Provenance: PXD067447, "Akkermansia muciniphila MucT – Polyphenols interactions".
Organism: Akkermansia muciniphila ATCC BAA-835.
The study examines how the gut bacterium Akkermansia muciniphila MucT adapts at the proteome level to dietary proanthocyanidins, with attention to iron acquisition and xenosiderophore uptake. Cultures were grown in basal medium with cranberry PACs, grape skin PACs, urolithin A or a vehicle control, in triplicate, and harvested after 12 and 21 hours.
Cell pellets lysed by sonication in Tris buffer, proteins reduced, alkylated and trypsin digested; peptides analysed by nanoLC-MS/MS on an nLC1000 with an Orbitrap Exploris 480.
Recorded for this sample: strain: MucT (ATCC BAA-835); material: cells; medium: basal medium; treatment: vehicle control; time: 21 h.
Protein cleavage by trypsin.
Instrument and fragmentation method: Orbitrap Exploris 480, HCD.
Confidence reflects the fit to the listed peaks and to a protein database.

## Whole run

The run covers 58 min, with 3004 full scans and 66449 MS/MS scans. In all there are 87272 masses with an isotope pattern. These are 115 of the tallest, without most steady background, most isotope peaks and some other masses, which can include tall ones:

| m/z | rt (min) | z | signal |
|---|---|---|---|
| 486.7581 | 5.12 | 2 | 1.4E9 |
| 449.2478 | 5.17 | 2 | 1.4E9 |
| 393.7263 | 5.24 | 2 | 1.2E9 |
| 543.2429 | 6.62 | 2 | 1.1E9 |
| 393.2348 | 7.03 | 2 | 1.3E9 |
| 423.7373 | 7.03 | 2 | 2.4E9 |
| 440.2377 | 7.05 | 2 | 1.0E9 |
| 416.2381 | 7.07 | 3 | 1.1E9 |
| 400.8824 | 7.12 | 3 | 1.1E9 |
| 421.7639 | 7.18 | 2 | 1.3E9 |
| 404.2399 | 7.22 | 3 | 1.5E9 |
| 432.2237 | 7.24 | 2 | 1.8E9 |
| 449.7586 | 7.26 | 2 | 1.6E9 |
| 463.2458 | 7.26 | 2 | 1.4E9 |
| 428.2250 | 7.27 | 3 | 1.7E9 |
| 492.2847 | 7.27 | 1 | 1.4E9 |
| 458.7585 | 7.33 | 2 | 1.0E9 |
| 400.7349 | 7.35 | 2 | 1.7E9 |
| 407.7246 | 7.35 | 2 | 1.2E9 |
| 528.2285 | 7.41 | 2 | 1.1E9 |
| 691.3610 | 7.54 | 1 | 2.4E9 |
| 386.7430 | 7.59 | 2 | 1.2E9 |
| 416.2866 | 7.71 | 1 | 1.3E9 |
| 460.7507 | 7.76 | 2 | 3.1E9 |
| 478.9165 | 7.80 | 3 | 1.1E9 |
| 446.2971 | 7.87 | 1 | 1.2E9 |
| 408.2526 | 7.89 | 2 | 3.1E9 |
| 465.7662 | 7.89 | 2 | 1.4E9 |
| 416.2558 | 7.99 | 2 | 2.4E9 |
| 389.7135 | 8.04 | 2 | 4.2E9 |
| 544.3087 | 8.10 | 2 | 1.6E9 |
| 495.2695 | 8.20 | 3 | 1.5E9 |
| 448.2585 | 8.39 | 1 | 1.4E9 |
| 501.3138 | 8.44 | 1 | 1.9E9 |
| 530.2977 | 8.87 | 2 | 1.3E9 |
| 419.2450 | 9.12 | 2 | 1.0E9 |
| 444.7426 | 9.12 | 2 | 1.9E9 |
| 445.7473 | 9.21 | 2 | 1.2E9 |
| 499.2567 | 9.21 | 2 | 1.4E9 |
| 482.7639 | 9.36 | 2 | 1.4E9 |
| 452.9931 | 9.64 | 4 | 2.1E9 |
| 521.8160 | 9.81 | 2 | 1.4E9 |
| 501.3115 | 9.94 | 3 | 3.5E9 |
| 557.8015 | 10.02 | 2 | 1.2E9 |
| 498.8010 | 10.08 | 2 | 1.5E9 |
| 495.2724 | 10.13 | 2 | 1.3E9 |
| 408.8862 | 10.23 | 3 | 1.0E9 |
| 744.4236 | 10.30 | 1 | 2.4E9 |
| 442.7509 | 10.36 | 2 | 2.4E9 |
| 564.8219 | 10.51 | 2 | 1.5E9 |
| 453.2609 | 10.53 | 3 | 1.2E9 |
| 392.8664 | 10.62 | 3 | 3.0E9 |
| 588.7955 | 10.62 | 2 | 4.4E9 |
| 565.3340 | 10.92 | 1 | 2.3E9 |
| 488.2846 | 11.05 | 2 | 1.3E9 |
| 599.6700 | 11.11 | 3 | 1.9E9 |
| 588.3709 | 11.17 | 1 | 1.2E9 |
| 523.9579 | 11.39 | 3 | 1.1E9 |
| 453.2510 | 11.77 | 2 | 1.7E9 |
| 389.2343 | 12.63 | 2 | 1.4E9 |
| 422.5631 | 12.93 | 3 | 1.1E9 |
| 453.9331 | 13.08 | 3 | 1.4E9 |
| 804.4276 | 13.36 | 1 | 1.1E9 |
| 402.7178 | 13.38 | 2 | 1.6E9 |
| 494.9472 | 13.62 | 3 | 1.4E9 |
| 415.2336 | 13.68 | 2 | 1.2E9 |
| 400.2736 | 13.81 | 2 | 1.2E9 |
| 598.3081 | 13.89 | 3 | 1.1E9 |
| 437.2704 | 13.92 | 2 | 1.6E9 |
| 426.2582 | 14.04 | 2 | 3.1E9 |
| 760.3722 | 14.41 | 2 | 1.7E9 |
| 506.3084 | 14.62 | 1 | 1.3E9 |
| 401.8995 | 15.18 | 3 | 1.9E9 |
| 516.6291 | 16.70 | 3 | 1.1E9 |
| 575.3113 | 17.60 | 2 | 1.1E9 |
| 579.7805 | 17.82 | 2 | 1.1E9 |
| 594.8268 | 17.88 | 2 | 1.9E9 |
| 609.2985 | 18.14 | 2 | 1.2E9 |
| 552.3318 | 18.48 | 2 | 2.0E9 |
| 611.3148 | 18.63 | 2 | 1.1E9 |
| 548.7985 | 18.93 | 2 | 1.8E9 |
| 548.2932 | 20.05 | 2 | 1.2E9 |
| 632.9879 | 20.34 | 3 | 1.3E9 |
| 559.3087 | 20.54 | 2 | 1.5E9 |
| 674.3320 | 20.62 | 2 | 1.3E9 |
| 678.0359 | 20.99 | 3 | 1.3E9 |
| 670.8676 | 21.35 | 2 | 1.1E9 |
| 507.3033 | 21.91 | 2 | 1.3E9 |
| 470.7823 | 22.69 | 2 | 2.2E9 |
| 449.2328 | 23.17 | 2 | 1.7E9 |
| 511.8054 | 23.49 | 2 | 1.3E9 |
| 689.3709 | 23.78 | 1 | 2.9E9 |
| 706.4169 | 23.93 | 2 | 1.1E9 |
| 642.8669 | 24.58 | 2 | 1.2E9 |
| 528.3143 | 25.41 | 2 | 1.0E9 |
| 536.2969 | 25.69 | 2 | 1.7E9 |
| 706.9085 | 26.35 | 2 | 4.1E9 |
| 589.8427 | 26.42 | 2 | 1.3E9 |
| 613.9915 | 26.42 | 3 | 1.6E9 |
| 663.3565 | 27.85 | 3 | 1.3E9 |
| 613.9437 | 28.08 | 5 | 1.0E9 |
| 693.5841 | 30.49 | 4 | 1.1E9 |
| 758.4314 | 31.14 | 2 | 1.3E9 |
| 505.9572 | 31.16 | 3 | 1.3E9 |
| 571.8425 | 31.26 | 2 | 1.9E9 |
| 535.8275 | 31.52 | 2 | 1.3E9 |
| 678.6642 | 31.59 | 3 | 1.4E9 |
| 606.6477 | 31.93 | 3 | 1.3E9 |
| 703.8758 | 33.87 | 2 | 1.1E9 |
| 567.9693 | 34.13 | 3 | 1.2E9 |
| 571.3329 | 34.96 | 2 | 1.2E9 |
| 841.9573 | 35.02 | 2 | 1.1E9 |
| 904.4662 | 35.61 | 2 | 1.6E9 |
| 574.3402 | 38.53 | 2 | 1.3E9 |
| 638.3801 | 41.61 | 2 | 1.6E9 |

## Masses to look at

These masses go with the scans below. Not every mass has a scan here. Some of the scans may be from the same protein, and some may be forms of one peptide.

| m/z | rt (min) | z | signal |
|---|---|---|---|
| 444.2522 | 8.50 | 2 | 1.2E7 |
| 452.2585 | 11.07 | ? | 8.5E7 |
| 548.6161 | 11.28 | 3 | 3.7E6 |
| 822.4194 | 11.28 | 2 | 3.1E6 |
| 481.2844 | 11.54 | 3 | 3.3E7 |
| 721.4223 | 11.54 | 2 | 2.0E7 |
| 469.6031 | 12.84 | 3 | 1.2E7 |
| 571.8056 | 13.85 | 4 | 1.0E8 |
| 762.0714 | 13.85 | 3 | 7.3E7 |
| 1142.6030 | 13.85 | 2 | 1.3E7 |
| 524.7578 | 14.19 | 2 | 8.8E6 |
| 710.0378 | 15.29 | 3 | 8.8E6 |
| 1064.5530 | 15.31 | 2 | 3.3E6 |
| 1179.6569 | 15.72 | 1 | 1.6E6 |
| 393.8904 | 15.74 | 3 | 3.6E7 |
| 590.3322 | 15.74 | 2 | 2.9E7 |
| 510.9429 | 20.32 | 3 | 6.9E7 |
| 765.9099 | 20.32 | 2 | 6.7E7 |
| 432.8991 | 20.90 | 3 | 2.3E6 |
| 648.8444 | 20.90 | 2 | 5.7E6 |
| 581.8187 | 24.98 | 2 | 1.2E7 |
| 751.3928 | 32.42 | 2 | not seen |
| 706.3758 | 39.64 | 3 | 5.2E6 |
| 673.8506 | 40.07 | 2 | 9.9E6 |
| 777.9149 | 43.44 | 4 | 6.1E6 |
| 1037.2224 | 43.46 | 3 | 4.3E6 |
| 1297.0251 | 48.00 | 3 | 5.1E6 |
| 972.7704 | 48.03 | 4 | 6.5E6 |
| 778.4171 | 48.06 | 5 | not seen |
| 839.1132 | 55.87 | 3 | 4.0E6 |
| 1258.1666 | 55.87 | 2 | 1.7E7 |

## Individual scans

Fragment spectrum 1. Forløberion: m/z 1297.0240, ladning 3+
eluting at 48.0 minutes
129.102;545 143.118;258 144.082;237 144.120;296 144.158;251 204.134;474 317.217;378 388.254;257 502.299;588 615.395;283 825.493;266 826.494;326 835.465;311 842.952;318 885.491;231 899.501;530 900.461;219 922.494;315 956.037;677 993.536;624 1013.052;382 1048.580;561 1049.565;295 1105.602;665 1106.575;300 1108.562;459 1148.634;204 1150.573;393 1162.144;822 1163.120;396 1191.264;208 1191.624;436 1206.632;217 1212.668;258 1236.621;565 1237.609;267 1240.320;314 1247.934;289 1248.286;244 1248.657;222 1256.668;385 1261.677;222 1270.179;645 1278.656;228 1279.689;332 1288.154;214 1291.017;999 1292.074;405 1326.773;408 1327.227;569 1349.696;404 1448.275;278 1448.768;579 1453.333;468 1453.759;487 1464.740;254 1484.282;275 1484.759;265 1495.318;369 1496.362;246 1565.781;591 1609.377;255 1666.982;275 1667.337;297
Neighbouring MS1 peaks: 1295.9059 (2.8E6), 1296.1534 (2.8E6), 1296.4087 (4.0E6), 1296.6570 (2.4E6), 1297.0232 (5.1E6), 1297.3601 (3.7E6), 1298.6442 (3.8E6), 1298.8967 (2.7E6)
Top hit: GITEGVDVELHKVGLHLINANITDIQDASGYINALGK with an M+1 precursor, probability 99%
Protein: Band 7 protein (Amuc_0578, B2UPD8)
Annotated peaks: y2 +GK 204.134 | y3 +L 317.217 | y4 +A 388.254 | y5 +N 502.299 | y8 +GYI 835.465 | y9 +S 922.494 | y10 +A 993.536 | y11 +D 1108.562 | y12 +Q 1236.621 | y13 +I 1349.696 | y14 +D 1464.740 | y15 +T 1565.781 | b11 1150.573 | b12 +K 1278.656 | b16^2 842.952 | b17^2 +L 899.501 | b18^2 +I 956.037 | b19^2 +N 1013.052 | b20^2 +A 1048.580 | b21^2 +N 1105.602 | b22^2 +I 1162.144 | b23^2 +T 1212.668 | b24^2 +D 1270.179 | b27^2 +IQD 1448.275 | y1-H2O 129.102 | b24-NH3^2 1261.677 | a2 143.118 | precursor-NH3^3 1291.017 | b27^2 iso1 1448.768

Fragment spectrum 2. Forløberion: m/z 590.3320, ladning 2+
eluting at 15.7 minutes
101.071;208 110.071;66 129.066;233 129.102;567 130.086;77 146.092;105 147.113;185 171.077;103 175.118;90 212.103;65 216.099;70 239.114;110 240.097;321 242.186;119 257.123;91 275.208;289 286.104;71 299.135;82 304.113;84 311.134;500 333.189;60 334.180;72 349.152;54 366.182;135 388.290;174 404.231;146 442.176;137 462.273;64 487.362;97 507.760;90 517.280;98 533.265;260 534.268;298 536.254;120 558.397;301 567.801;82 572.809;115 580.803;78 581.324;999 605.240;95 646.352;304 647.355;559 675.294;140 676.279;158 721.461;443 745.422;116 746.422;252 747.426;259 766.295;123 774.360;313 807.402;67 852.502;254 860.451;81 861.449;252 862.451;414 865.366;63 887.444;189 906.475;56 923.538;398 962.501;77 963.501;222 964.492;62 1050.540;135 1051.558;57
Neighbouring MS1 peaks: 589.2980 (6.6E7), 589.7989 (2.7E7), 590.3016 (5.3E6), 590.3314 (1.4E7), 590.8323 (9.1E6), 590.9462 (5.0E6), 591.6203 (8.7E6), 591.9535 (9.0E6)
Top hit: QQAMYAVIKK, probability 99%
Protein: Redoxin domain protein (Amuc_0260, B2UMF4)
Annotated peaks: y1 +K 147.113 | y2 +K 275.208 | y3 +I 388.290 | y4 +V 487.362 | y5 +A 558.397 | y6 +Y 721.461 | y7 +M 852.502 | y8 +A 923.538 | y8^2 462.273 | b2 +QQ 257.123 | b9^2 517.280 | y1-H2O 129.102 | y1-NH3 130.086 | b2-H2O 239.114 | b2-NH3 240.097 | b3-NH3 311.134 | b4-NH3 442.176 | b5-NH3 605.240 | b6-H2O 675.294 | b6-NH3 676.279 | b7-H2O 774.360 | b8-H2O 887.444 | a1 101.071 | precursor-H2O^2 581.324 | internal IK 242.186
Likely co-fragmented peptide: GASTDVIEASAR (2+, m/z 588.80): b2 129.066 | y1 175.118 | b3 216.099 | y3 333.189 | y5 533.265 | y6 646.352 | y7 745.422 | y8 860.451

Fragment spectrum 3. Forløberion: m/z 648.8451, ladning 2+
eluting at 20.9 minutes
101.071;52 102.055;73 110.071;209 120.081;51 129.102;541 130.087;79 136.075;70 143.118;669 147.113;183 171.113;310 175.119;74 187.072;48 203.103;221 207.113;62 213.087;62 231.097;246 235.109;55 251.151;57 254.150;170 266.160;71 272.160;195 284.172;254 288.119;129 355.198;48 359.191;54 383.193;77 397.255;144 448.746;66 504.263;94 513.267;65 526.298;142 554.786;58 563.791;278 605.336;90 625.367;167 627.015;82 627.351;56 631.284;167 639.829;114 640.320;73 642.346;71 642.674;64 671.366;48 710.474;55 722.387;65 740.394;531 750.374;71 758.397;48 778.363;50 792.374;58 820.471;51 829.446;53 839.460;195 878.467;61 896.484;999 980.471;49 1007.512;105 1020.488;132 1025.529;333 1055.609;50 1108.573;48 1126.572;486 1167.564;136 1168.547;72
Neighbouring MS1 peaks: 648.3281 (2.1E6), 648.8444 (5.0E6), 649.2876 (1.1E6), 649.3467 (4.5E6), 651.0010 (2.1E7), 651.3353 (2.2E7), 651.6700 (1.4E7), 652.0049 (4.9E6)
Top hit: GITEGVDVELHK, probability 99%
Protein: Band 7 protein (Amuc_0578, B2UPD8)
Annotated peaks: y1 +K 147.113 | y2 +H 284.172 | y3 +L 397.255 | y4 +E 526.298 | y5 +V 625.367 | y6 +D 740.394 | y7 +V 839.460 | y8 +G 896.484 | y8^2 448.746 | y9 +E 1025.529 | y9^2 513.267 | y10 +T 1126.572 | y10^2 563.791 | b2 +GI 171.113 | b3 +T 272.160 | y1-H2O 129.102 | y1-NH3 130.087 | y2-H2O 266.160 | y6-H2O 722.387 | y8-H2O 878.467 | y9-H2O 1007.512 | y9-H2O^2 504.263 | y10-H2O 1108.573 | y10-H2O^2 554.786 | b3-H2O 254.150 | b4-H2O 383.193 | a2 143.118 | internal EG 187.072 | internal TE-CO 203.103 | internal TE-H2O 213.087 | internal TE 231.097 | internal LH 251.151 | internal TEG 288.119 | imm. E 102.055 | imm. H 110.071

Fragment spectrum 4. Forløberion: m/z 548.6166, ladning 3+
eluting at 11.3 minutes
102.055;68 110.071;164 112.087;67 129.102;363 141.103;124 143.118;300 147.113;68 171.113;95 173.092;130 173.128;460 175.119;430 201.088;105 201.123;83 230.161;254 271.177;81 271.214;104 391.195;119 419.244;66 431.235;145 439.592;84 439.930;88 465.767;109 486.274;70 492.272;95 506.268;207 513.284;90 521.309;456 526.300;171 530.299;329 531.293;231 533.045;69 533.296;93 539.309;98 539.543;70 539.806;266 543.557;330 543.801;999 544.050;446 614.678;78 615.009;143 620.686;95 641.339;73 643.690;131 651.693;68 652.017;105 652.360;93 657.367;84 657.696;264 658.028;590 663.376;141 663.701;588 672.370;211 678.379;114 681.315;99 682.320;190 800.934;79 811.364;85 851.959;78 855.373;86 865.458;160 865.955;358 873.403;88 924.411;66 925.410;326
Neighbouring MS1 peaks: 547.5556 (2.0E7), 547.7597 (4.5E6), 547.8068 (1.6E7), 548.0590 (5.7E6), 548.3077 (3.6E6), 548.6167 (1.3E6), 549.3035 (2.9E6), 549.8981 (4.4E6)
Top hit: AEAEKDQTIQVANAR, probability 90%
Protein: Band 7 protein (Amuc_0578, B2UPD8)
Annotated peaks: y1 +R 175.119 | y4 +ANA 431.235 | y5 +V 530.299 | b2 +AE 201.088 | b8 873.403 | y5-NH3 513.284 | y6-NH3 641.339 | y9-NH3^2 492.272 | b8-H2O 855.373 | a2 173.092 | imm. E 102.055 | imm. R-NH3 112.087

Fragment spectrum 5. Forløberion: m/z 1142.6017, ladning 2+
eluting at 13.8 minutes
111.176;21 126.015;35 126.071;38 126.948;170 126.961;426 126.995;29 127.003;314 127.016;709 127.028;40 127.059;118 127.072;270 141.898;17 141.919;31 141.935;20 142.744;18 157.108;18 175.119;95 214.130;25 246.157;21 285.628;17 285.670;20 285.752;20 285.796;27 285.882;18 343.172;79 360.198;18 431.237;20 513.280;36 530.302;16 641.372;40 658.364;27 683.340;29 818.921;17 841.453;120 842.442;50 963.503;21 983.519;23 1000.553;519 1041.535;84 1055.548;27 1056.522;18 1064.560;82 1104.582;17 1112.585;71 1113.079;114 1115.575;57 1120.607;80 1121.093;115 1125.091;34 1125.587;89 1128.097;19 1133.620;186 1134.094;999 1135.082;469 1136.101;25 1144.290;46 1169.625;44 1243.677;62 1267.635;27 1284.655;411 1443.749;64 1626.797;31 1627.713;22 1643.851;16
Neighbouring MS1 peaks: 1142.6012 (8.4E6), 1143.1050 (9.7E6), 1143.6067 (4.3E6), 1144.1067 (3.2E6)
Against scan 4, the neutral mass is about 640.36 Da heavier. The peaks in common include scan 4's y1, y4 and y5. Moved by the same mass: that scan's b2 to 841.453 (b8 here).
Top hit: RGEIGKAEAEKDQTIQVANAR, probability 99%
Protein: Band 7 protein (Amuc_0578, B2UPD8)
Annotated peaks: y1 +R 175.119 | y2 +A 246.157 | y3 +N 360.198 | y4 +A 431.237 | y5 +V 530.302 | y6 +Q 658.364 | y9 +QTI 1000.553 | y10 +D 1115.575 | y11 +K 1243.677 | y13 +AE 1443.749 | y15 +AE 1643.851 | y20^2 1064.560 | b2 +RG 214.130 | b3 +E 343.172 | b5 +IG 513.280 | b6 +K 641.372 | b8 +AE 841.453 | b10 +AE 1041.535 | b11 +K 1169.625 | b12 +D 1284.655 | b20^2 1055.548 | y1-H2O 157.108 | y9-NH3 983.519 | y15-NH3 1626.797 | b12-NH3 1267.635 | precursor-NH3^2 1134.094

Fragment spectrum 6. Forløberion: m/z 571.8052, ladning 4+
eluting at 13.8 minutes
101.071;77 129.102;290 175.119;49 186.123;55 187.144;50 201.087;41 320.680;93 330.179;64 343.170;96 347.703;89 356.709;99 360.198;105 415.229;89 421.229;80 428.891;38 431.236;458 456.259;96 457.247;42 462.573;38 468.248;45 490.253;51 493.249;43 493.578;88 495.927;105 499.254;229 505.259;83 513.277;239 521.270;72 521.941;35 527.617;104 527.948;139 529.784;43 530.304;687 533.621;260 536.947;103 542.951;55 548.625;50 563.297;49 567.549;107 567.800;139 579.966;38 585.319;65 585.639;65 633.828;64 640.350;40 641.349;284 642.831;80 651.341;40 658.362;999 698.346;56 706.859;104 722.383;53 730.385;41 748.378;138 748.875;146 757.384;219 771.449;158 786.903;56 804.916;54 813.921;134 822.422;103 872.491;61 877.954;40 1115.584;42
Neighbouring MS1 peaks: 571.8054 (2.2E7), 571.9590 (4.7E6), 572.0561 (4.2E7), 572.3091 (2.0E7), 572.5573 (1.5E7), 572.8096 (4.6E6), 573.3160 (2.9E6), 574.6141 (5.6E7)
The same neutral mass as scan 5, in a different charge state and at about the same time. Recurring here: that scan's b3, b5, y1, y3, y4, y5, y6 and y10.
Top hit: RGEIGKAEAEKDQTIQVANAR, probability 99%
Protein: Band 7 protein (Amuc_0578, B2UPD8)
Annotated peaks: y1 +R 175.119 | y3 +NA 360.198 | y4 +A 431.236 | y5 +V 530.304 | y6 +Q 658.362 | y7 +I 771.449 | y8 +T 872.491 | y10 +DQ 1115.584 | y11^3 +K 415.229 | y13^2 +AE 722.383 | y14^2 +E 786.903 | y15^2 +A 822.422 | b3 +RGE 343.170 | b4 +I 456.259 | b5 +G 513.277 | b7^2 +KA 356.709 | b8^2 +E 421.229 | b10^2 +AE 521.270 | b11^2 +K 585.319 | b12^2 +D 642.831 | b12^3 428.891 | b13^2 +Q 706.859 | b14^2 +T 757.384 | b14^3 505.259 | b15^2 +I 813.921 | b15^3 542.951 | b16^2 +Q 877.954 | b16^3 585.639 | b7-H2O^2 347.703 | b12-H2O^2 633.828 | b13-NH3^2 698.346 | b14-H2O^2 748.378 | b14-NH3^2 748.875 | b15-H2O^2 804.916 | precursor-NH3^4 567.549 | internal GK 186.123 | internal AE 201.087 | imm. Q 101.071 | precursor-NH3^4 iso1 567.800

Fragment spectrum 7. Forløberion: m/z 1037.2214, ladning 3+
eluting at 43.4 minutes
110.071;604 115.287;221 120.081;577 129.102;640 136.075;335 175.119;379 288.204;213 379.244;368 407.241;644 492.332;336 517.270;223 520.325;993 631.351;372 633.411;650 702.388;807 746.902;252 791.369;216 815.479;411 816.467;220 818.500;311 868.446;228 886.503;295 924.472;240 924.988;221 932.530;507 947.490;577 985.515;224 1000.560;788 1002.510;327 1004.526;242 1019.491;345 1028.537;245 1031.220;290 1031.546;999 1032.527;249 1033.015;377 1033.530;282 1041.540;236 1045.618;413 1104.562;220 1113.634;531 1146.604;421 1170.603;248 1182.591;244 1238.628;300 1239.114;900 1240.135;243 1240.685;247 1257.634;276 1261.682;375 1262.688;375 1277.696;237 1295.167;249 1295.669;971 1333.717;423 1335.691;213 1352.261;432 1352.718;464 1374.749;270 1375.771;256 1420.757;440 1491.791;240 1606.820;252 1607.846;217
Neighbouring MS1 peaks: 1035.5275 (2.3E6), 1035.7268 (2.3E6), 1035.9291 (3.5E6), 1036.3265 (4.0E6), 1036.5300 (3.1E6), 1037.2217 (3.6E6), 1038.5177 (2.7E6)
Top hit: VGLHLINANITDIQDASGYINALGKEAAAR with an M+1 precursor, probability 90%
Protein: Band 7 protein (Amuc_0578, B2UPD8)
Annotated peaks: y1 +R 175.119 | y5 517.270 | y7 +GK 702.388 | y8 +L 815.479 | y9 +A 886.503 | y10 +N 1000.560 | y11 +I 1113.634 | y13 +GY 1333.717 | y14 +S 1420.757 | y15 +A 1491.791 | y16 +D 1606.820 | y18^2 +IQ 924.472 | y20^2 +TD 1032.527 | y24^2 1238.628 | y25^2 +I 1295.167 | b4 407.241 | b5 +L 520.325 | b6 +I 633.411 | b8 +NA 818.500 | b9 +N 932.530 | b10 +I 1045.618 | b12 +TD 1261.682 | b12^2 631.351 | b13 +I 1374.749 | b26-NH3^2 1352.718 | a2 129.102 | a4 379.244 | a5 492.332 | precursor-NH3^3 1031.220 | imm. H 110.071 | imm. Y 136.075 | precursor-NH3^3 iso1 1031.546 | b12 iso1 1262.688 | y25^2 iso1 1295.669

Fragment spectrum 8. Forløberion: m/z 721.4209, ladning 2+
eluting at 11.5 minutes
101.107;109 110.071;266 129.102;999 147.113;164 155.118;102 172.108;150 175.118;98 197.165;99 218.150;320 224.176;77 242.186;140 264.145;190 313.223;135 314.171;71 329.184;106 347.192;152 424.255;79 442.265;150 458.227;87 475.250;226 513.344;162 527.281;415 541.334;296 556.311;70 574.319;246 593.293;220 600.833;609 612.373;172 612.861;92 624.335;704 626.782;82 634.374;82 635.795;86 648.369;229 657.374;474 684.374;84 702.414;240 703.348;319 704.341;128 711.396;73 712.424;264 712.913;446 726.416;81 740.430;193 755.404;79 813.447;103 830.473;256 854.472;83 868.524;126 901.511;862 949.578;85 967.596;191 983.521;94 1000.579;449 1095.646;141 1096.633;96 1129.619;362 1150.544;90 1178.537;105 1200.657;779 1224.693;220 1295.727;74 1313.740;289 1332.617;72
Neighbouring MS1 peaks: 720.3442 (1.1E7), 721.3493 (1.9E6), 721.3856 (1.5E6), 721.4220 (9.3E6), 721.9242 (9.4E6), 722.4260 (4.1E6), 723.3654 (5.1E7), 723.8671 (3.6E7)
Top hit: KLAEVAQKVQEAK, probability 99%
Protein: Band 7 protein (Amuc_0578, B2UPD8)
Annotated peaks: y1 +K 147.113 | y2 +A 218.150 | y3 +E 347.192 | y4 +Q 475.250 | y5 +V 574.319 | y6 +K 702.414 | y7 +Q 830.473 | y8 +A 901.511 | y9 +V 1000.579 | y10 +E 1129.619 | y11 +A 1200.657 | y11^2 600.833 | y12 +L 1313.740 | y12^2 657.374 | b2 +KL 242.186 | b3 +A 313.223 | b4 +E 442.265 | b5 +V 541.334 | b6 +A 612.373 | b7 +Q 740.430 | b8 +K 868.524 | b9 +V 967.596 | b10 +Q 1095.646 | b11 +E 1224.693 | b12 +A 1295.727 | b12^2 648.369 | y1-H2O 129.102 | y3-H2O 329.184 | y4-NH3 458.227 | y5-H2O 556.311 | y7-NH3 813.447 | b2-H2O 224.176 | b4-H2O 424.255 | b9-H2O 949.578 | a1 101.107 | precursor-NH3^2 712.913 | internal LAE 314.171

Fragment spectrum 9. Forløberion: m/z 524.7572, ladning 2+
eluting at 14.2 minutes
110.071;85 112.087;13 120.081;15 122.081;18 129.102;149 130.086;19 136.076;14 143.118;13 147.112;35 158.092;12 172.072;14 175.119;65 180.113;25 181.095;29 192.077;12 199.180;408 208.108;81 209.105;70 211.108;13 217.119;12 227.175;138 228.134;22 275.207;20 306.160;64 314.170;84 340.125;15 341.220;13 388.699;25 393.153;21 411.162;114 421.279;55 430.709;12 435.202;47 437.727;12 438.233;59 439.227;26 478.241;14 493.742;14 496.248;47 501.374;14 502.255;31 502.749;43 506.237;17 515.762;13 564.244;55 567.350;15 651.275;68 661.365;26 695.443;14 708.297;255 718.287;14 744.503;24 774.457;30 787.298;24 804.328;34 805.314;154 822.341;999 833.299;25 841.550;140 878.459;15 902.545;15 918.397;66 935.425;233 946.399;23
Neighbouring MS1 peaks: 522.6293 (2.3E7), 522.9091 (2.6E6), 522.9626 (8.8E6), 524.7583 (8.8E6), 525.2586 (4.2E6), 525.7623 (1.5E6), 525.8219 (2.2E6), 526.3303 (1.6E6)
Top hit: ILNGSEEMR, probability 99%
Protein: Redoxin domain protein (Amuc_0260, B2UMF4)
Annotated peaks: y1 +R 175.119 | y2 +M 306.160 | y3 +E 435.202 | y4 +E 564.244 | y5 +S 651.275 | y6 +G 708.297 | y7 +N 822.341 | y8 +L 935.425 | b2 +IL 227.175 | b3 +N 341.220 | y1-NH3 158.092 | y7-H2O 804.328 | y7-NH3 805.314 | y8-NH3 918.397 | a2 199.180 | internal NG 172.072 | internal LN 228.134 | imm. R-NH3 112.087

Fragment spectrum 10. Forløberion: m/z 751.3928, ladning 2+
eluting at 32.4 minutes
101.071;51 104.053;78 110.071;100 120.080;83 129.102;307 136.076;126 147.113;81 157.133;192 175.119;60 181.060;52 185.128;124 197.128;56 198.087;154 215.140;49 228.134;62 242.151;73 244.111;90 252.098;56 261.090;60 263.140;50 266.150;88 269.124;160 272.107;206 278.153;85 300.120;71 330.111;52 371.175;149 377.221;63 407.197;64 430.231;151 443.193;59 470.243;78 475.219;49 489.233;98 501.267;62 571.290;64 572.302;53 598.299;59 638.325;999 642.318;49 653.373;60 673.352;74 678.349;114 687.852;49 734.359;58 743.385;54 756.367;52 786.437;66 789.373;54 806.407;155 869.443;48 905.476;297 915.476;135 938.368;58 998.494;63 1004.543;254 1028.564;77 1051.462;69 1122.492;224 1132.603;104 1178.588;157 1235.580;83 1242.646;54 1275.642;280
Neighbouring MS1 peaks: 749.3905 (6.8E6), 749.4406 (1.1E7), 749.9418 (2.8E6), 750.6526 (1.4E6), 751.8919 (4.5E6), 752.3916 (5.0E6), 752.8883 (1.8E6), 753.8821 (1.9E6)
Top hit: KMVDIFDHVLER, probability 90%
Protein: Redoxin domain protein (Amuc_0260, B2UMF4)
Annotated peaks: y1 +R 175.119 | y5 653.373 | y7 +FD 915.476 | y8 +I 1028.564 | y9^2 +D 572.302 | y10 +V 1242.646 | y11-H2O^2 678.349 | imm. M 104.053 | imm. H 110.071 | imm. F 120.080

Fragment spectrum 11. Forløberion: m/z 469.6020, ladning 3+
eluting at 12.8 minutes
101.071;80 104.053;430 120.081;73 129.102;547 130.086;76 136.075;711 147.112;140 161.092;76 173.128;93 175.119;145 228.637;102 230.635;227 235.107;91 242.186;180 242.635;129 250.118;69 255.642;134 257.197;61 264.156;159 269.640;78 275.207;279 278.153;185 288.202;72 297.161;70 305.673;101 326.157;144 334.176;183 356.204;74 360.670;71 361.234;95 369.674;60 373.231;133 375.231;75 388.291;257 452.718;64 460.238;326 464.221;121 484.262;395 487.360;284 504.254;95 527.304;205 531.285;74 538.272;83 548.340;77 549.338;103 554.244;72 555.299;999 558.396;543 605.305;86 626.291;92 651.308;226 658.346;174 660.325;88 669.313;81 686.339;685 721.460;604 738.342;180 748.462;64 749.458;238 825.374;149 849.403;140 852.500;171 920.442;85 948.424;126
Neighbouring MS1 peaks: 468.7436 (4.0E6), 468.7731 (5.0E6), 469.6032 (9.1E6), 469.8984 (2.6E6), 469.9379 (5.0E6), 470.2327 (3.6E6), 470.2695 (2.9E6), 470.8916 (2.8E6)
Against scan 2, this peptide measures about 227.13 Da heavier. Shared peaks include that scan's y1, y2, y3, y4, y5, y6 and y7. Moved by the same mass: that scan's b2 to 484.262 (b4 here).
Top hit: ARQQAMYAVIKK, probability 99%
Protein: Redoxin domain protein (Amuc_0260, B2UMF4)
Annotated peaks: y1 +K 147.112 | y2 +K 275.207 | y3 +I 388.291 | y4 +V 487.360 | y5 +A 558.396 | y6 +Y 721.460 | y6^2 361.234 | y7 +M 852.500 | b3 +ARQ 356.204 | b4 +Q 484.262 | b4^2 242.635 | b5 +A 555.299 | b5^2 278.153 | b6 +M 686.339 | b7 +Y 849.403 | b8 +A 920.442 | y1-H2O 129.102 | y1-NH3 130.086 | y2-H2O 257.197 | b5-NH3 538.272 | b5-NH3^2 269.640 | b6-NH3 669.313 | a5 527.304 | a6 658.346 | internal YA 235.107 | internal IK 242.186 | internal YAV 334.176 | imm. Q 101.071 | imm. M 104.053 | imm. Y 136.075

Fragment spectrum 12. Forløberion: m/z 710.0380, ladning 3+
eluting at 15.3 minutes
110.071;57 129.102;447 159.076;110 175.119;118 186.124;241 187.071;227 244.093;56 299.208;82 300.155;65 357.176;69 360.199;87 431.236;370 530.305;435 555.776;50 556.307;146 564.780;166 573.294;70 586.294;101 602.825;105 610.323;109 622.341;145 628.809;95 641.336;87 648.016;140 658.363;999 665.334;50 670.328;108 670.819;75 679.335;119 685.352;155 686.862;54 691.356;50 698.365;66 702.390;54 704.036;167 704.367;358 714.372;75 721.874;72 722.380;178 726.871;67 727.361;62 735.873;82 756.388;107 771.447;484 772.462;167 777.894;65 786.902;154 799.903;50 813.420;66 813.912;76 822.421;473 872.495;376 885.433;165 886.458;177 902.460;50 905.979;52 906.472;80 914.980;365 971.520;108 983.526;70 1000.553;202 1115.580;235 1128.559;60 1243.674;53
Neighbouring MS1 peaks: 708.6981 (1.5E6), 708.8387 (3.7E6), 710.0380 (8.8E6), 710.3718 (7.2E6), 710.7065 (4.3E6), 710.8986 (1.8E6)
Relative to scan 5, the neutral mass is about 156.10 Da lighter. Recurring here: that scan's y1, y3, y4, y5, y6, y9, y10 and y11. Shifted by that mass: scan 5's b3 to 187.071 (b2 here), b5 to 357.176 (b4 here), b8 to 685.352 (b7 here), b10 to 885.433 (b9 here), b12 to 1128.559 (b11 here).
Top hit: GEIGKAEAEKDQTIQVANAR, probability 99%
Protein: Band 7 protein (Amuc_0578, B2UPD8)
Annotated peaks: y1 +R 175.119 | y3 +NA 360.199 | y4 +A 431.236 | y5 +V 530.305 | y6 +Q 658.363 | y7 +I 771.447 | y8 +T 872.495 | y9 +Q 1000.553 | y10 +D 1115.580 | y11 +K 1243.674 | y11^2 622.341 | y12^2 +E 686.862 | y13^2 +A 722.380 | y14^2 +E 786.902 | y15^2 +A 822.421 | y17^2 +GK 914.980 | y17^3 610.323 | y18^2 +I 971.520 | y18^3 648.016 | b2 +GE 187.071 | b3 +I 300.155 | b4 +G 357.176 | b6 +KA 556.307 | b7 +E 685.352 | b8 +A 756.388 | b9 +E 885.433 | b11 +KD 1128.559 | b11^2 564.780 | b12^2 +Q 628.809 | b13^2 +T 679.335 | b14^2 +I 735.873 | b15^2 +Q 799.903 | y6-NH3 641.336 | y9-NH3 983.526 | y14-H2O^2 777.894 | y15-H2O^2 813.420 | y15-NH3^2 813.912 | y17-H2O^2 905.979 | y17-NH3^2 906.472 | b11-H2O^2 555.776 | b13-H2O^2 670.328 | b13-NH3^2 670.819 | b14-H2O^2 726.871 | b14-NH3^2 727.361 | a2 159.076 | precursor-H2O^3 704.036 | precursor-NH3^3 704.367 | internal GK 186.124 | internal DQ 244.093 | internal IGK 299.208

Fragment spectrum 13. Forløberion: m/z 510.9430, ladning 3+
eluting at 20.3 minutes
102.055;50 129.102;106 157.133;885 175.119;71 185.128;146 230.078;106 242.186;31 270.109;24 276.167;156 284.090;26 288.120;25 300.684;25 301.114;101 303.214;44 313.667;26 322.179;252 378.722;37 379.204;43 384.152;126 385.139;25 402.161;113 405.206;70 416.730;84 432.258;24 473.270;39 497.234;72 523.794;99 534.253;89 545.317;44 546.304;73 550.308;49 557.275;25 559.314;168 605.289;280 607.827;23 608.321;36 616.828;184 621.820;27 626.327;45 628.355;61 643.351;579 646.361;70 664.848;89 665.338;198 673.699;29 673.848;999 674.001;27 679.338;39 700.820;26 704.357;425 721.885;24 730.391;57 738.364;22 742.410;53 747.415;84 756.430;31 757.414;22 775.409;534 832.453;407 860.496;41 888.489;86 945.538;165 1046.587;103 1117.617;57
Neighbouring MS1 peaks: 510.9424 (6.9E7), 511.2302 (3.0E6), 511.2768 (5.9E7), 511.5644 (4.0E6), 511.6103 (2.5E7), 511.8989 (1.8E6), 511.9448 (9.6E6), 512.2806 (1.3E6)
Top hit: AINDATIKVAEETR, probability 99%
Protein: Band 7 protein (Amuc_0578, B2UPD8)
Annotated peaks: y1 +R 175.119 | y2 +T 276.167 | y3 +E 405.206 | y4 +E 534.253 | y5 +A 605.289 | y6 +V 704.357 | y7 +K 832.453 | y7^2 416.730 | y8 +I 945.538 | y8^2 473.270 | y9 +T 1046.587 | y9^2 523.794 | y10 +A 1117.617 | y10^2 559.314 | y11^2 +D 616.828 | y12^2 +N 673.848 | y13^2 +I 730.391 | b2 +AI 185.128 | y10-H2O^2 550.308 | y11-H2O^2 607.827 | y12-H2O^2 664.848 | y12-NH3^2 665.338 | a2 157.133 | internal ND 230.078 | internal IK 242.186 | internal DAT-H2O 270.109 | internal DAT 288.120 | internal NDA 301.114 | internal NDAT 402.161 | imm. E 102.055
Likely co-fragmented peptide: ARLFGTEIPNEKR (3+, m/z 510.95): y2 303.214 | y3 432.258 | b5 545.317 | y5 643.351 | b7 775.409 | b8 888.489

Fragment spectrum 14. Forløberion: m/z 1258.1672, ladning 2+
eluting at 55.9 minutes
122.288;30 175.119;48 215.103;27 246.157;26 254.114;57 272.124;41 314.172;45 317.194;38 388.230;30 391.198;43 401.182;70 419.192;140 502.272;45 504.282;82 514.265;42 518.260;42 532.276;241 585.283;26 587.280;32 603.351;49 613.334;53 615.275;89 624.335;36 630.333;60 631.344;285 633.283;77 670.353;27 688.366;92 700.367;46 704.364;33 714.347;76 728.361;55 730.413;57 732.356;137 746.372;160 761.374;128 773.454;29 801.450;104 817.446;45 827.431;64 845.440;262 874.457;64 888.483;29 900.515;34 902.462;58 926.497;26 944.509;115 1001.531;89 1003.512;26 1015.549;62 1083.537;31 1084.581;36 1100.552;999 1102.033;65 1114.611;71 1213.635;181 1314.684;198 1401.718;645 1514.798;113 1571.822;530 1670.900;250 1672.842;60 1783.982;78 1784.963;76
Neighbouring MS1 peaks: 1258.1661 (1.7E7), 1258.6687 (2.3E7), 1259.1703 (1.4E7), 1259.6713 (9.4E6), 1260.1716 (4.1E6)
Top hit: VDVPSSFIVGISTLPEIMQNAAAR, probability 99%
Protein: Band 7 protein (Amuc_0578, B2UPD8)
Annotated peaks: y1 +R 175.119 | y2 +A 246.157 | y3 +A 317.194 | y4 +A 388.230 | y5 +N 502.272 | y6 +Q 630.333 | y7 +M 761.374 | y8 +I 874.457 | y10 +PE 1100.552 | y11 +L 1213.635 | y12 +T 1314.684 | y13 +S 1401.718 | y14 +I 1514.798 | y15 +G 1571.822 | y16 +V 1670.900 | y17 +I 1783.982 | b2 +VD 215.103 | b3 +V 314.172 | b6 +PSS 585.283 | b7 +F 732.356 | b8 +I 845.440 | b9 +V 944.509 | b10 +G 1001.531 | b11 +I 1114.611 | b7-H2O 714.347 | b8-H2O 827.431 | b9-H2O 926.497 | a7 704.364 | a8 817.446 | internal PSS-H2O 254.114 | internal PSS 272.124 | internal PSSF 419.192 | internal PSSFI 532.276 | internal PSSFIV 631.344

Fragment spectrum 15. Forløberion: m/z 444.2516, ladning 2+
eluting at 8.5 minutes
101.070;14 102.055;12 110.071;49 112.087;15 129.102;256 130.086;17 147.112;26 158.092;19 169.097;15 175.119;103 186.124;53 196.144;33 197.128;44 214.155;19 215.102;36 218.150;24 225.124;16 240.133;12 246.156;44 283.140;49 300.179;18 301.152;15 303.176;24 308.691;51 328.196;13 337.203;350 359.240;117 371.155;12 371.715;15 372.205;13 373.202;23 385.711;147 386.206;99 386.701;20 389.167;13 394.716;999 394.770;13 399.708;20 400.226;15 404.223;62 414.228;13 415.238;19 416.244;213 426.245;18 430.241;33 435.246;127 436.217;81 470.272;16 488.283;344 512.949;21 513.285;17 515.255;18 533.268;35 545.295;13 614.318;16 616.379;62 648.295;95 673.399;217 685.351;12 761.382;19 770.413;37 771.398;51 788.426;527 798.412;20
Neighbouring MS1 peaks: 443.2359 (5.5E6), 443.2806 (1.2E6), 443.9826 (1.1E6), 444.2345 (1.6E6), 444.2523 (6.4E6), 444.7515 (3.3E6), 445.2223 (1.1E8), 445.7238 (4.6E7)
Top hit: KAEAEAIR, probability 90%
Protein: a variant or close relative of Band 7 protein (Amuc_0578, B2UPD8)
Annotated peaks: y1 +R 175.119 | y3 +AI 359.240 | y4 +E 488.283 | b4 400.226 | y1-NH3 158.092 | y4-H2O 470.272 | precursor-H2O^2 435.246 | imm. E 102.055 | imm. R-NH3 112.087
Likely co-fragmented peptide: QLDETGAR (2+, m/z 445.22): y2 246.156 | y3 303.176 | y4 404.223 | y5 533.268 | y6 648.295 | y7 761.382

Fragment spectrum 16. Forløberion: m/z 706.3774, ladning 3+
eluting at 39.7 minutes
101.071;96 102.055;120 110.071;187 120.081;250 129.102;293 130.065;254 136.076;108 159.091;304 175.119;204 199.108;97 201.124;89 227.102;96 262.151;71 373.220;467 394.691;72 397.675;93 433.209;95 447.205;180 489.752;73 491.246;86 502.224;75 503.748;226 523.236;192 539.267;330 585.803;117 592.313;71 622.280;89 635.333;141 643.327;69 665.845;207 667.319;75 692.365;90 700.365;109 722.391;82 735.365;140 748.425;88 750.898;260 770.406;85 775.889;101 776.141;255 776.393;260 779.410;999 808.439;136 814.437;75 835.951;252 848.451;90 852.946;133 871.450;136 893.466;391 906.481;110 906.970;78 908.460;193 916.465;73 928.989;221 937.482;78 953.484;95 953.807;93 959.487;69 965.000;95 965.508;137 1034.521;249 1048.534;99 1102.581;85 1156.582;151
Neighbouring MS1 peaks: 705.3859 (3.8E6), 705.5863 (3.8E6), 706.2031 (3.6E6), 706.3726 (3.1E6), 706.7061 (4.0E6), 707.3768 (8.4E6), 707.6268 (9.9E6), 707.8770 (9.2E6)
Top hit: SREEIRNLAAEIIMGQMR, probability 90%
Protein: Band 7 protein (Amuc_0578, B2UPD8)
Annotated peaks: y1 +R 175.119 | y4 +GQM 491.246 | y5 +M 622.280 | y6 +I 735.365 | y7 +I 848.451 | y9 +AE 1048.534 | y14^2 808.439 | y16^2 +EE 937.482 | b4 502.224 | b11^2 635.333 | b13^2 +II 748.425 | b16^2 +MGQ 906.481 | y8-H2O 959.487 | y16-NH3^2 928.989 | precursor-H2O^3 700.365 | imm. Q 101.071 | imm. E 102.055

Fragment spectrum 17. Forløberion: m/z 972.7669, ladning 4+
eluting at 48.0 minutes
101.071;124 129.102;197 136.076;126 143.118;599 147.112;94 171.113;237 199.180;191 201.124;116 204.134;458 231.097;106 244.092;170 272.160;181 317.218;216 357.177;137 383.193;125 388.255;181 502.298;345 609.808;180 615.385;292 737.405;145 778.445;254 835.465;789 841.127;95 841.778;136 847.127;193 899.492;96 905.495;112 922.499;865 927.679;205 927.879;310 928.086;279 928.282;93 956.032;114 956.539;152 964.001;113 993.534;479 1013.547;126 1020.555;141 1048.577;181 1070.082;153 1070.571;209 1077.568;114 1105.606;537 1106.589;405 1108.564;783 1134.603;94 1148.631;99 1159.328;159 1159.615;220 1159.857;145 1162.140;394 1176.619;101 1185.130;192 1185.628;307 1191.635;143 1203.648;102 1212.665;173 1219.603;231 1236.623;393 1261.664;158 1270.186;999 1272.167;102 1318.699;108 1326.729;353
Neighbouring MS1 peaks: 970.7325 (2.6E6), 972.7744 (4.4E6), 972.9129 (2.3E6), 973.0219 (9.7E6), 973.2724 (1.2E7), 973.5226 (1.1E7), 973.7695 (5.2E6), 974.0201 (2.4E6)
Compared with scan 3, the neutral mass is about 2591.36 Da heavier. The peaks in common include scan 3's b2, b3 and y1.
Top hit: GITEGVDVELHKVGLHLINANITDIQDASGYINALGK, probability 99%
Protein: Band 7 protein (Amuc_0578, B2UPD8)
Annotated peaks: y1 +K 147.112 | y2 +G 204.134 | y3 +L 317.218 | y4 +A 388.255 | y5 +N 502.298 | y6 +I 615.385 | y7 +Y 778.445 | y8 +G 835.465 | y9 +S 922.499 | y10 +A 993.534 | y11 +D 1108.564 | y12 +Q 1236.623 | b2 +GI 171.113 | b3 +T 272.160 | b17^2 899.492 | b18^2 +I 956.032 | b20^2 +NA 1048.577 | b21^2 +N 1105.606 | b21^3 737.405 | b22^2 +I 1162.140 | b23^2 +T 1212.665 | b24^2 +D 1270.186 | b24^3 847.127 | b25^2 +I 1326.729 | y1-H2O 129.102 | y12-NH3 1219.603 | y12-H2O^2 609.808 | b4-H2O 383.193 | b23-H2O^2 1203.648 | a2 143.118 | internal TE 231.097 | internal QD 244.092 | internal DIQ 357.177 | imm. Q 101.071 | imm. Y 136.076 | b18^2 iso1 956.539

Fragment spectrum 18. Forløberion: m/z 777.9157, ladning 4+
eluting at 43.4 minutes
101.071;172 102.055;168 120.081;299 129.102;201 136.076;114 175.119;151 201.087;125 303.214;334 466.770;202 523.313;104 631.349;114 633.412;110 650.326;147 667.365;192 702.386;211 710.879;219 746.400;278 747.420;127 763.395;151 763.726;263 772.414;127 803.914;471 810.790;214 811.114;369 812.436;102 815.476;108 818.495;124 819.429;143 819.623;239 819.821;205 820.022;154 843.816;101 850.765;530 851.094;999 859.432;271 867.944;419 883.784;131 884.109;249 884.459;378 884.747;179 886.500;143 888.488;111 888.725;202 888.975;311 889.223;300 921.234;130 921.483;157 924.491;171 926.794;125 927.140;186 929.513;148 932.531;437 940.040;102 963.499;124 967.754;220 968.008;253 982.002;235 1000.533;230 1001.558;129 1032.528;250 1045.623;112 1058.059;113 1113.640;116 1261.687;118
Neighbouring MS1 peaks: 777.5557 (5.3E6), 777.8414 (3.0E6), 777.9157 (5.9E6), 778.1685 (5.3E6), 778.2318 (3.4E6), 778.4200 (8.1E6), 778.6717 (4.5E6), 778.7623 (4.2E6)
Top hit: VGLHLINANITDIQDASGYINALGKEAAAR, probability 99%
Protein: Band 7 protein (Amuc_0578, B2UPD8)
Annotated peaks: y1 +R 175.119 | y7 702.386 | y8 +L 815.476 | y9 +A 886.500 | y11 +IN 1113.640 | y13^2 +GY 667.365 | y14^2 +S 710.879 | y15^2 +A 746.400 | y16^2 +D 803.914 | y17^2 +Q 867.944 | y18^2 +I 924.491 | y19^2 +D 982.002 | y20^2 +T 1032.528 | b6 633.412 | b8 +NA 818.495 | b9 +N 932.531 | b9^2 466.770 | b10 +I 1045.623 | b10^2 523.313 | b12 +TD 1261.687 | b12^2 631.349 | y17-NH3^2 859.432 | a2 129.102 | imm. Q 101.071 | imm. E 102.055 | imm. Y 136.076

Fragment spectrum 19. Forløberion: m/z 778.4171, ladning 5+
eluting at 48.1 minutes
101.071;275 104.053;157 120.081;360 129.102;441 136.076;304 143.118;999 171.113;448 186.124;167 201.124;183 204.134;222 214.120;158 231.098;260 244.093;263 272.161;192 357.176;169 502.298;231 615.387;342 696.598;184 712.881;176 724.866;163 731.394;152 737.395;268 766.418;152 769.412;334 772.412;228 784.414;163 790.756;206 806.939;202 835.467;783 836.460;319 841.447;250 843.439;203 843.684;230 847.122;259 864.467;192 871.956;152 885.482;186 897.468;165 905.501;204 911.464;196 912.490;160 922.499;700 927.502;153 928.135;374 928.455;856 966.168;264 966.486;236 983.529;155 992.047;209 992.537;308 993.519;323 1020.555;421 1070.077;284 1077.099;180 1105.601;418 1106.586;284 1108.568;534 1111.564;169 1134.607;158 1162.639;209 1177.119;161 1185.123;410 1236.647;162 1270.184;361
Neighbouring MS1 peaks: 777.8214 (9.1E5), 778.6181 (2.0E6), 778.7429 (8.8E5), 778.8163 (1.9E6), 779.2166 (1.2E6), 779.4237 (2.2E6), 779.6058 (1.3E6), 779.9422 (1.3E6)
The same neutral mass as scan 17, at another charge and at about the same time. Recurring here: scan 17's b24^2, b24^3, y2, y5, y6, y8, y9 and y11.
Top hit: GITEGVDVELHKVGLHLINANITDIQDASGYINALGK, probability 90%
Protein: Band 7 protein (Amuc_0578, B2UPD8)
Annotated peaks: y2 +GK 204.134 | y5 +NAL 502.298 | y6 +I 615.387 | y8 +GY 835.467 | y9 +S 922.499 | y11 +DA 1108.568 | b2 +GI 171.113 | b3 +T 272.161 | b21^2 1105.601 | b21^3 737.395 | b24^2 +ITD 1270.184 | b24^3 847.122 | b26^3 +IQ 927.502 | y1-H2O 129.102 | y2-H2O 186.124 | a2 143.118 | internal DIQ 357.176 | imm. Q 101.071 | imm. Y 136.076

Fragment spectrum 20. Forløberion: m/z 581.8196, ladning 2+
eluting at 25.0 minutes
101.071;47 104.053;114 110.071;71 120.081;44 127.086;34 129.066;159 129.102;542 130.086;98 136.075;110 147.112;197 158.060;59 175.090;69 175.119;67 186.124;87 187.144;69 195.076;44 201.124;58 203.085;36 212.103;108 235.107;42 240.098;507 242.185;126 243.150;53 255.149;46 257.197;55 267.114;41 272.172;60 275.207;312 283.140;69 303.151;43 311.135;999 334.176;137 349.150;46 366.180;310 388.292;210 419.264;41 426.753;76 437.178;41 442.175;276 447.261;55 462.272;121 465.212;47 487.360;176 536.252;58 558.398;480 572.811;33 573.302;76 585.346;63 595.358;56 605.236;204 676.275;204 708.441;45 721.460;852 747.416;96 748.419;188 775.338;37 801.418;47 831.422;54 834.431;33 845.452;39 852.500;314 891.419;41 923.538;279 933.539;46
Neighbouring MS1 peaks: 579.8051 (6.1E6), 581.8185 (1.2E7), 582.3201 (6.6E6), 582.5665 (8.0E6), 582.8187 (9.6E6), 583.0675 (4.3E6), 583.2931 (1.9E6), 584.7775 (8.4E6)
Against scan 2, the neutral mass is about 17.02 Da lighter. Recurring here: that scan's y2, y3, y4, y5, y6, y7, y8 and y8^2. Moved by the same mass: that scan's b2 to 240.098.
Top hit: (-17.03)-QQAMYAVIKK, probability 99%
Protein: Redoxin domain protein (Amuc_0260, B2UMF4)
Annotated peaks: y1 +K 147.112 | y2 +K 275.207 | y3 +I 388.292 | y4 +V 487.360 | y5 +A 558.398 | y6 +Y 721.460 | y7 +M 852.500 | y7^2 426.753 | y8 +A 923.538 | y8^2 462.272 | b2 +(-17.03)-QQ 240.098 | b3 +A 311.135 | b4 +M 442.175 | b5 +Y 605.236 | b6 +A 676.275 | b7 +V 775.338 | y1-H2O 129.102 | y1-NH3 130.086 | y2-H2O 257.197 | a2 212.103 | a3 283.140 | precursor-H2O^2 572.811 | precursor-NH3^2 573.302 | internal AM-CO 175.090 | internal AM 203.085 | internal YA 235.107 | internal IK 242.185 | internal YAV 334.176 | internal YAVI 447.261 | internal MYAV 465.212 | imm. Q 101.071 | imm. M 104.053 | imm. Y 136.075

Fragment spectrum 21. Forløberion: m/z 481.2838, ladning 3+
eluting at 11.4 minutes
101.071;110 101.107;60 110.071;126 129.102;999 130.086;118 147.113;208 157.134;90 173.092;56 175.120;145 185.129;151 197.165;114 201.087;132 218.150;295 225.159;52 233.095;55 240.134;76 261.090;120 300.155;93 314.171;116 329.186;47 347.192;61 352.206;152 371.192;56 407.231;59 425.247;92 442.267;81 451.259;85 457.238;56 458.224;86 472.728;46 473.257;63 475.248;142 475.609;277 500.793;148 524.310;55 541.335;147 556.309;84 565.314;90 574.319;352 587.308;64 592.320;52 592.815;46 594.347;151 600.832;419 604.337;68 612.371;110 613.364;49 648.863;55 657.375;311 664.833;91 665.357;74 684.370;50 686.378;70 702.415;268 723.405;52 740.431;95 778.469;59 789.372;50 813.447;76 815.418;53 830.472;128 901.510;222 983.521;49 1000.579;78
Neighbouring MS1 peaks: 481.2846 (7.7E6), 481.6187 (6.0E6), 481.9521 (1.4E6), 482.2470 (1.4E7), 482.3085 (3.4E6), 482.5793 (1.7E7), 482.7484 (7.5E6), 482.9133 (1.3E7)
The same neutral mass as scan 8, at another charge and at about the same time. The peaks in common include scan 8's y4, y5, y6, y7, y8, y9, y11^2 and y12^2.
Top hit: KLAEVAQKVQEAK, probability 99%
Protein: Band 7 protein (Amuc_0578, B2UPD8)
Annotated peaks: y1 +K 147.113 | y2 +A 218.150 | y3 +E 347.192 | y4 +Q 475.248 | y5 +V 574.319 | y6 +K 702.415 | y7 +Q 830.472 | y8 +A 901.510 | y8^2 451.259 | y9 +V 1000.579 | y9^2 500.793 | y10^2 +E 565.314 | y11^2 +A 600.832 | y12^2 +L 657.375 | b4 442.267 | b5 +V 541.335 | b6 +A 612.371 | b7 +Q 740.431 | y1-H2O 129.102 | y1-NH3 130.086 | y3-H2O 329.186 | y4-H2O 457.238 | y4-NH3 458.224 | y5-H2O 556.309 | y7-NH3 813.447 | y7-NH3^2 407.231 | y11-NH3^2 592.320 | y12-NH3^2 648.863 | b2-NH3 225.159 | b5-NH3 524.310 | b7-NH3 723.405 | b11-NH3^2 604.337 | a1 101.107 | precursor-NH3^3 475.609 | internal LA-CO 157.134 | internal AE-CO 173.092 | internal LA 185.129 | internal AE 201.087 | internal AEV 300.155 | internal LAE 314.171 | internal AEVA 371.192 | imm. Q 101.071

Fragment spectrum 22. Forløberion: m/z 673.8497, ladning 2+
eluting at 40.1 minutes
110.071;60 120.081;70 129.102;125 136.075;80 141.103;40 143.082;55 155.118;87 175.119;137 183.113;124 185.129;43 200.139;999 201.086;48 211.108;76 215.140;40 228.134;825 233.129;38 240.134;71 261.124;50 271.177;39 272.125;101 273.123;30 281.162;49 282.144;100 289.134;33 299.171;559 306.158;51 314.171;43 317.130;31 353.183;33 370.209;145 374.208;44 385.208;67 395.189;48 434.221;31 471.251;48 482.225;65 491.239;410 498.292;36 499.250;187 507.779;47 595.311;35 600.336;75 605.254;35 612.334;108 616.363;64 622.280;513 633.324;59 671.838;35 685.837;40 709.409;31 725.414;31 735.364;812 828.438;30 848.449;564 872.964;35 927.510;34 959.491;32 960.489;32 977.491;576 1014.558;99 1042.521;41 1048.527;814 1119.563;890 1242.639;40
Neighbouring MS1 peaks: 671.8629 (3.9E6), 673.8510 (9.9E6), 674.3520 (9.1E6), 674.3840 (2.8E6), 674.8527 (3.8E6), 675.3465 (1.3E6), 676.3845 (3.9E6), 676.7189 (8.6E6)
Relative to scan 16, the neutral mass is about 770.43 Da lighter. Recurring here: scan 16's y1, y4, y5, y6, y7 and y9.
Top hit: NLAAEIIMGQMR, probability 99%
Protein: Band 7 protein (Amuc_0578, B2UPD8)
Annotated peaks: y1 +R 175.119 | y2 +M 306.158 | y3 +Q 434.221 | y4 +G 491.239 | y5 +M 622.280 | y6 +I 735.364 | y7 +I 848.449 | y8 +E 977.491 | y9 +A 1048.527 | y10 +A 1119.563 | b2 +NL 228.134 | b3 +A 299.171 | b4 +A 370.209 | b5 +E 499.250 | b6 +I 612.334 | b7 +I 725.414 | y2-NH3 289.134 | y5-NH3 605.254 | b2-NH3 211.108 | b3-H2O 281.162 | b3-NH3 282.144 | b4-NH3 353.183 | b5-NH3 482.225 | b6-NH3 595.311 | a2 200.139 | a3 271.177 | internal AA 143.082 | internal LA 185.129 | internal AE 201.086 | internal AAE 272.125 | internal AEI 314.171 | internal MGQ 317.130 | internal LAAE 385.208

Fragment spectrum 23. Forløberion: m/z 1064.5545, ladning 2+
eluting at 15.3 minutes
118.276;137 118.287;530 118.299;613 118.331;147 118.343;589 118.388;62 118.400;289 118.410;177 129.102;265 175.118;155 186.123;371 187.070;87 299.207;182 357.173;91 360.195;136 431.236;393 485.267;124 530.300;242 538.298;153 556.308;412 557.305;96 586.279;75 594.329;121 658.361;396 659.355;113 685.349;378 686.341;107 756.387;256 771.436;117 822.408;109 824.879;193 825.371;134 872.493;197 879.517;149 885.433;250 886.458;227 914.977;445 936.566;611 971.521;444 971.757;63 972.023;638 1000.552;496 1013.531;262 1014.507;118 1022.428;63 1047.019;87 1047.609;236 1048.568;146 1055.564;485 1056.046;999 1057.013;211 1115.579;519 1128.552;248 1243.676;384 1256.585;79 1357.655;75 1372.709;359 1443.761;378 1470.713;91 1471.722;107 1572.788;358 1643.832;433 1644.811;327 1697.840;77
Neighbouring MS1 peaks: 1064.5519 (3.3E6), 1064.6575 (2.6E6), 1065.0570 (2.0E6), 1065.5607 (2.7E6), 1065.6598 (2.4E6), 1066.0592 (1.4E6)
The same neutral mass as scan 12, at another charge and at about the same time. The peaks in common include scan 12's y7, y8, y9, y10, y11, y15^2, y17^2 and y18^2.
Top hit: GEIGKAEAEKDQTIQVANAR, probability 99%
Protein: Band 7 protein (Amuc_0578, B2UPD8)
Annotated peaks: y1 +R 175.118 | y3 +NA 360.195 | y4 +A 431.236 | y5 +V 530.300 | y6 +Q 658.361 | y7 +I 771.436 | y8 +T 872.493 | y9 +Q 1000.552 | y10 +D 1115.579 | y11 +K 1243.676 | y12 +E 1372.709 | y13 +A 1443.761 | y14 +E 1572.788 | y15 +A 1643.832 | y15^2 822.408 | y16^2 +K 886.458 | y17^2 +G 914.977 | y18^2 +I 971.521 | b2 +GE 187.070 | b4 +IG 357.173 | b5 +K 485.267 | b6 +A 556.308 | b7 +E 685.349 | b8 +A 756.387 | b9 +E 885.433 | b10 +K 1013.531 | b11 +D 1128.552 | b13 +QT 1357.655 | b16 +IQV 1697.840 | b6-H2O 538.298 | precursor-H2O^2 1055.564 | precursor-NH3^2 1056.046 | internal GK 186.123 | internal IGK 299.207 | y18^2 iso1 972.023

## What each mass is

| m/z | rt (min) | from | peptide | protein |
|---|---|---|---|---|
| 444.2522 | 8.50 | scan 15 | KAEAEAIR | a variant or close relative of Band 7 protein (B2UPD8) |
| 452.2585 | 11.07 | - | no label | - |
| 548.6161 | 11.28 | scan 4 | AEAEKDQTIQVANAR | Band 7 protein (B2UPD8) |
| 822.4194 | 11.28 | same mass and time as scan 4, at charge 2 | AEAEKDQTIQVANAR | Band 7 protein (B2UPD8) |
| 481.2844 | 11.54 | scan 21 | KLAEVAQKVQEAK | Band 7 protein (B2UPD8) |
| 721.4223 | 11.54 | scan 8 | KLAEVAQKVQEAK | Band 7 protein (B2UPD8) |
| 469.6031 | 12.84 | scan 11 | ARQQAMYAVIKK | Redoxin domain protein (B2UMF4) |
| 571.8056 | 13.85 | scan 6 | RGEIGKAEAEKDQTIQVANAR | Band 7 protein (B2UPD8) |
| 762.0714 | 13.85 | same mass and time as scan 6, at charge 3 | RGEIGKAEAEKDQTIQVANAR | Band 7 protein (B2UPD8) |
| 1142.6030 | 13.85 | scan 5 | RGEIGKAEAEKDQTIQVANAR | Band 7 protein (B2UPD8) |
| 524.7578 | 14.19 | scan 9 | ILNGSEEMR | Redoxin domain protein (B2UMF4) |
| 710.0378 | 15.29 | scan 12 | GEIGKAEAEKDQTIQVANAR | Band 7 protein (B2UPD8) |
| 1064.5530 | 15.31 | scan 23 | GEIGKAEAEKDQTIQVANAR | Band 7 protein (B2UPD8) |
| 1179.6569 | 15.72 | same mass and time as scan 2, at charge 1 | QQAMYAVIKK | Redoxin domain protein (B2UMF4) |
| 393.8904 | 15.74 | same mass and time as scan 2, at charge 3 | QQAMYAVIKK | Redoxin domain protein (B2UMF4) |
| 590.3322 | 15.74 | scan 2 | QQAMYAVIKK | Redoxin domain protein (B2UMF4) |
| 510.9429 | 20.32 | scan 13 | AINDATIKVAEETR | Band 7 protein (B2UPD8) |
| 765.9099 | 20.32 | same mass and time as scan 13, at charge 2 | AINDATIKVAEETR | Band 7 protein (B2UPD8) |
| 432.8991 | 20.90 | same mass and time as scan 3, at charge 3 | GITEGVDVELHK | Band 7 protein (B2UPD8) |
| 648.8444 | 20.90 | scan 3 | GITEGVDVELHK | Band 7 protein (B2UPD8) |
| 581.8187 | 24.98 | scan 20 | (-17.03)-QQAMYAVIKK | Redoxin domain protein (B2UMF4) |
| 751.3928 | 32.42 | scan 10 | KMVDIFDHVLER | Redoxin domain protein (B2UMF4) |
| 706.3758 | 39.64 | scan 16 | SREEIRNLAAEIIMGQMR | Band 7 protein (B2UPD8) |
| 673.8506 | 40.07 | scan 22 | NLAAEIIMGQMR | Band 7 protein (B2UPD8) |
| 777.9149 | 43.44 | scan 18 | VGLHLINANITDIQDASGYINALGKEAAAR | Band 7 protein (B2UPD8) |
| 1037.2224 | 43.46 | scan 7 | VGLHLINANITDIQDASGYINALGKEAAAR with an M+1 precursor | Band 7 protein (B2UPD8) |
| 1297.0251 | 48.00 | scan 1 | GITEGVDVELHKVGLHLINANITDIQDASGYINALGK with an M+1 precursor | Band 7 protein (B2UPD8) |
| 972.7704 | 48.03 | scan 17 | GITEGVDVELHKVGLHLINANITDIQDASGYINALGK | Band 7 protein (B2UPD8) |
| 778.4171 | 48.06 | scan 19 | GITEGVDVELHKVGLHLINANITDIQDASGYINALGK | Band 7 protein (B2UPD8) |
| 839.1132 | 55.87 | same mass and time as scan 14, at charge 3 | VDVPSSFIVGISTLPEIMQNAAAR | Band 7 protein (B2UPD8) |
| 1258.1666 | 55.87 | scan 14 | VDVPSSFIVGISTLPEIMQNAAAR | Band 7 protein (B2UPD8) |

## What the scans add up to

- Scans 1, 3, 4, 5, 6, 7, 8, 12, 13, 14, 15, 16, 17, 18, 19, 21, 22 and 23: 12 peptides of Band 7 protein (Amuc_0578, B2UPD8) or of its close relatives.
- Scans 2, 9, 10, 11 and 20: 4 peptides of Redoxin domain protein (Amuc_0260, B2UMF4). These scans cover residues 561-572, 622-633 and 647-655 of its 730 residues.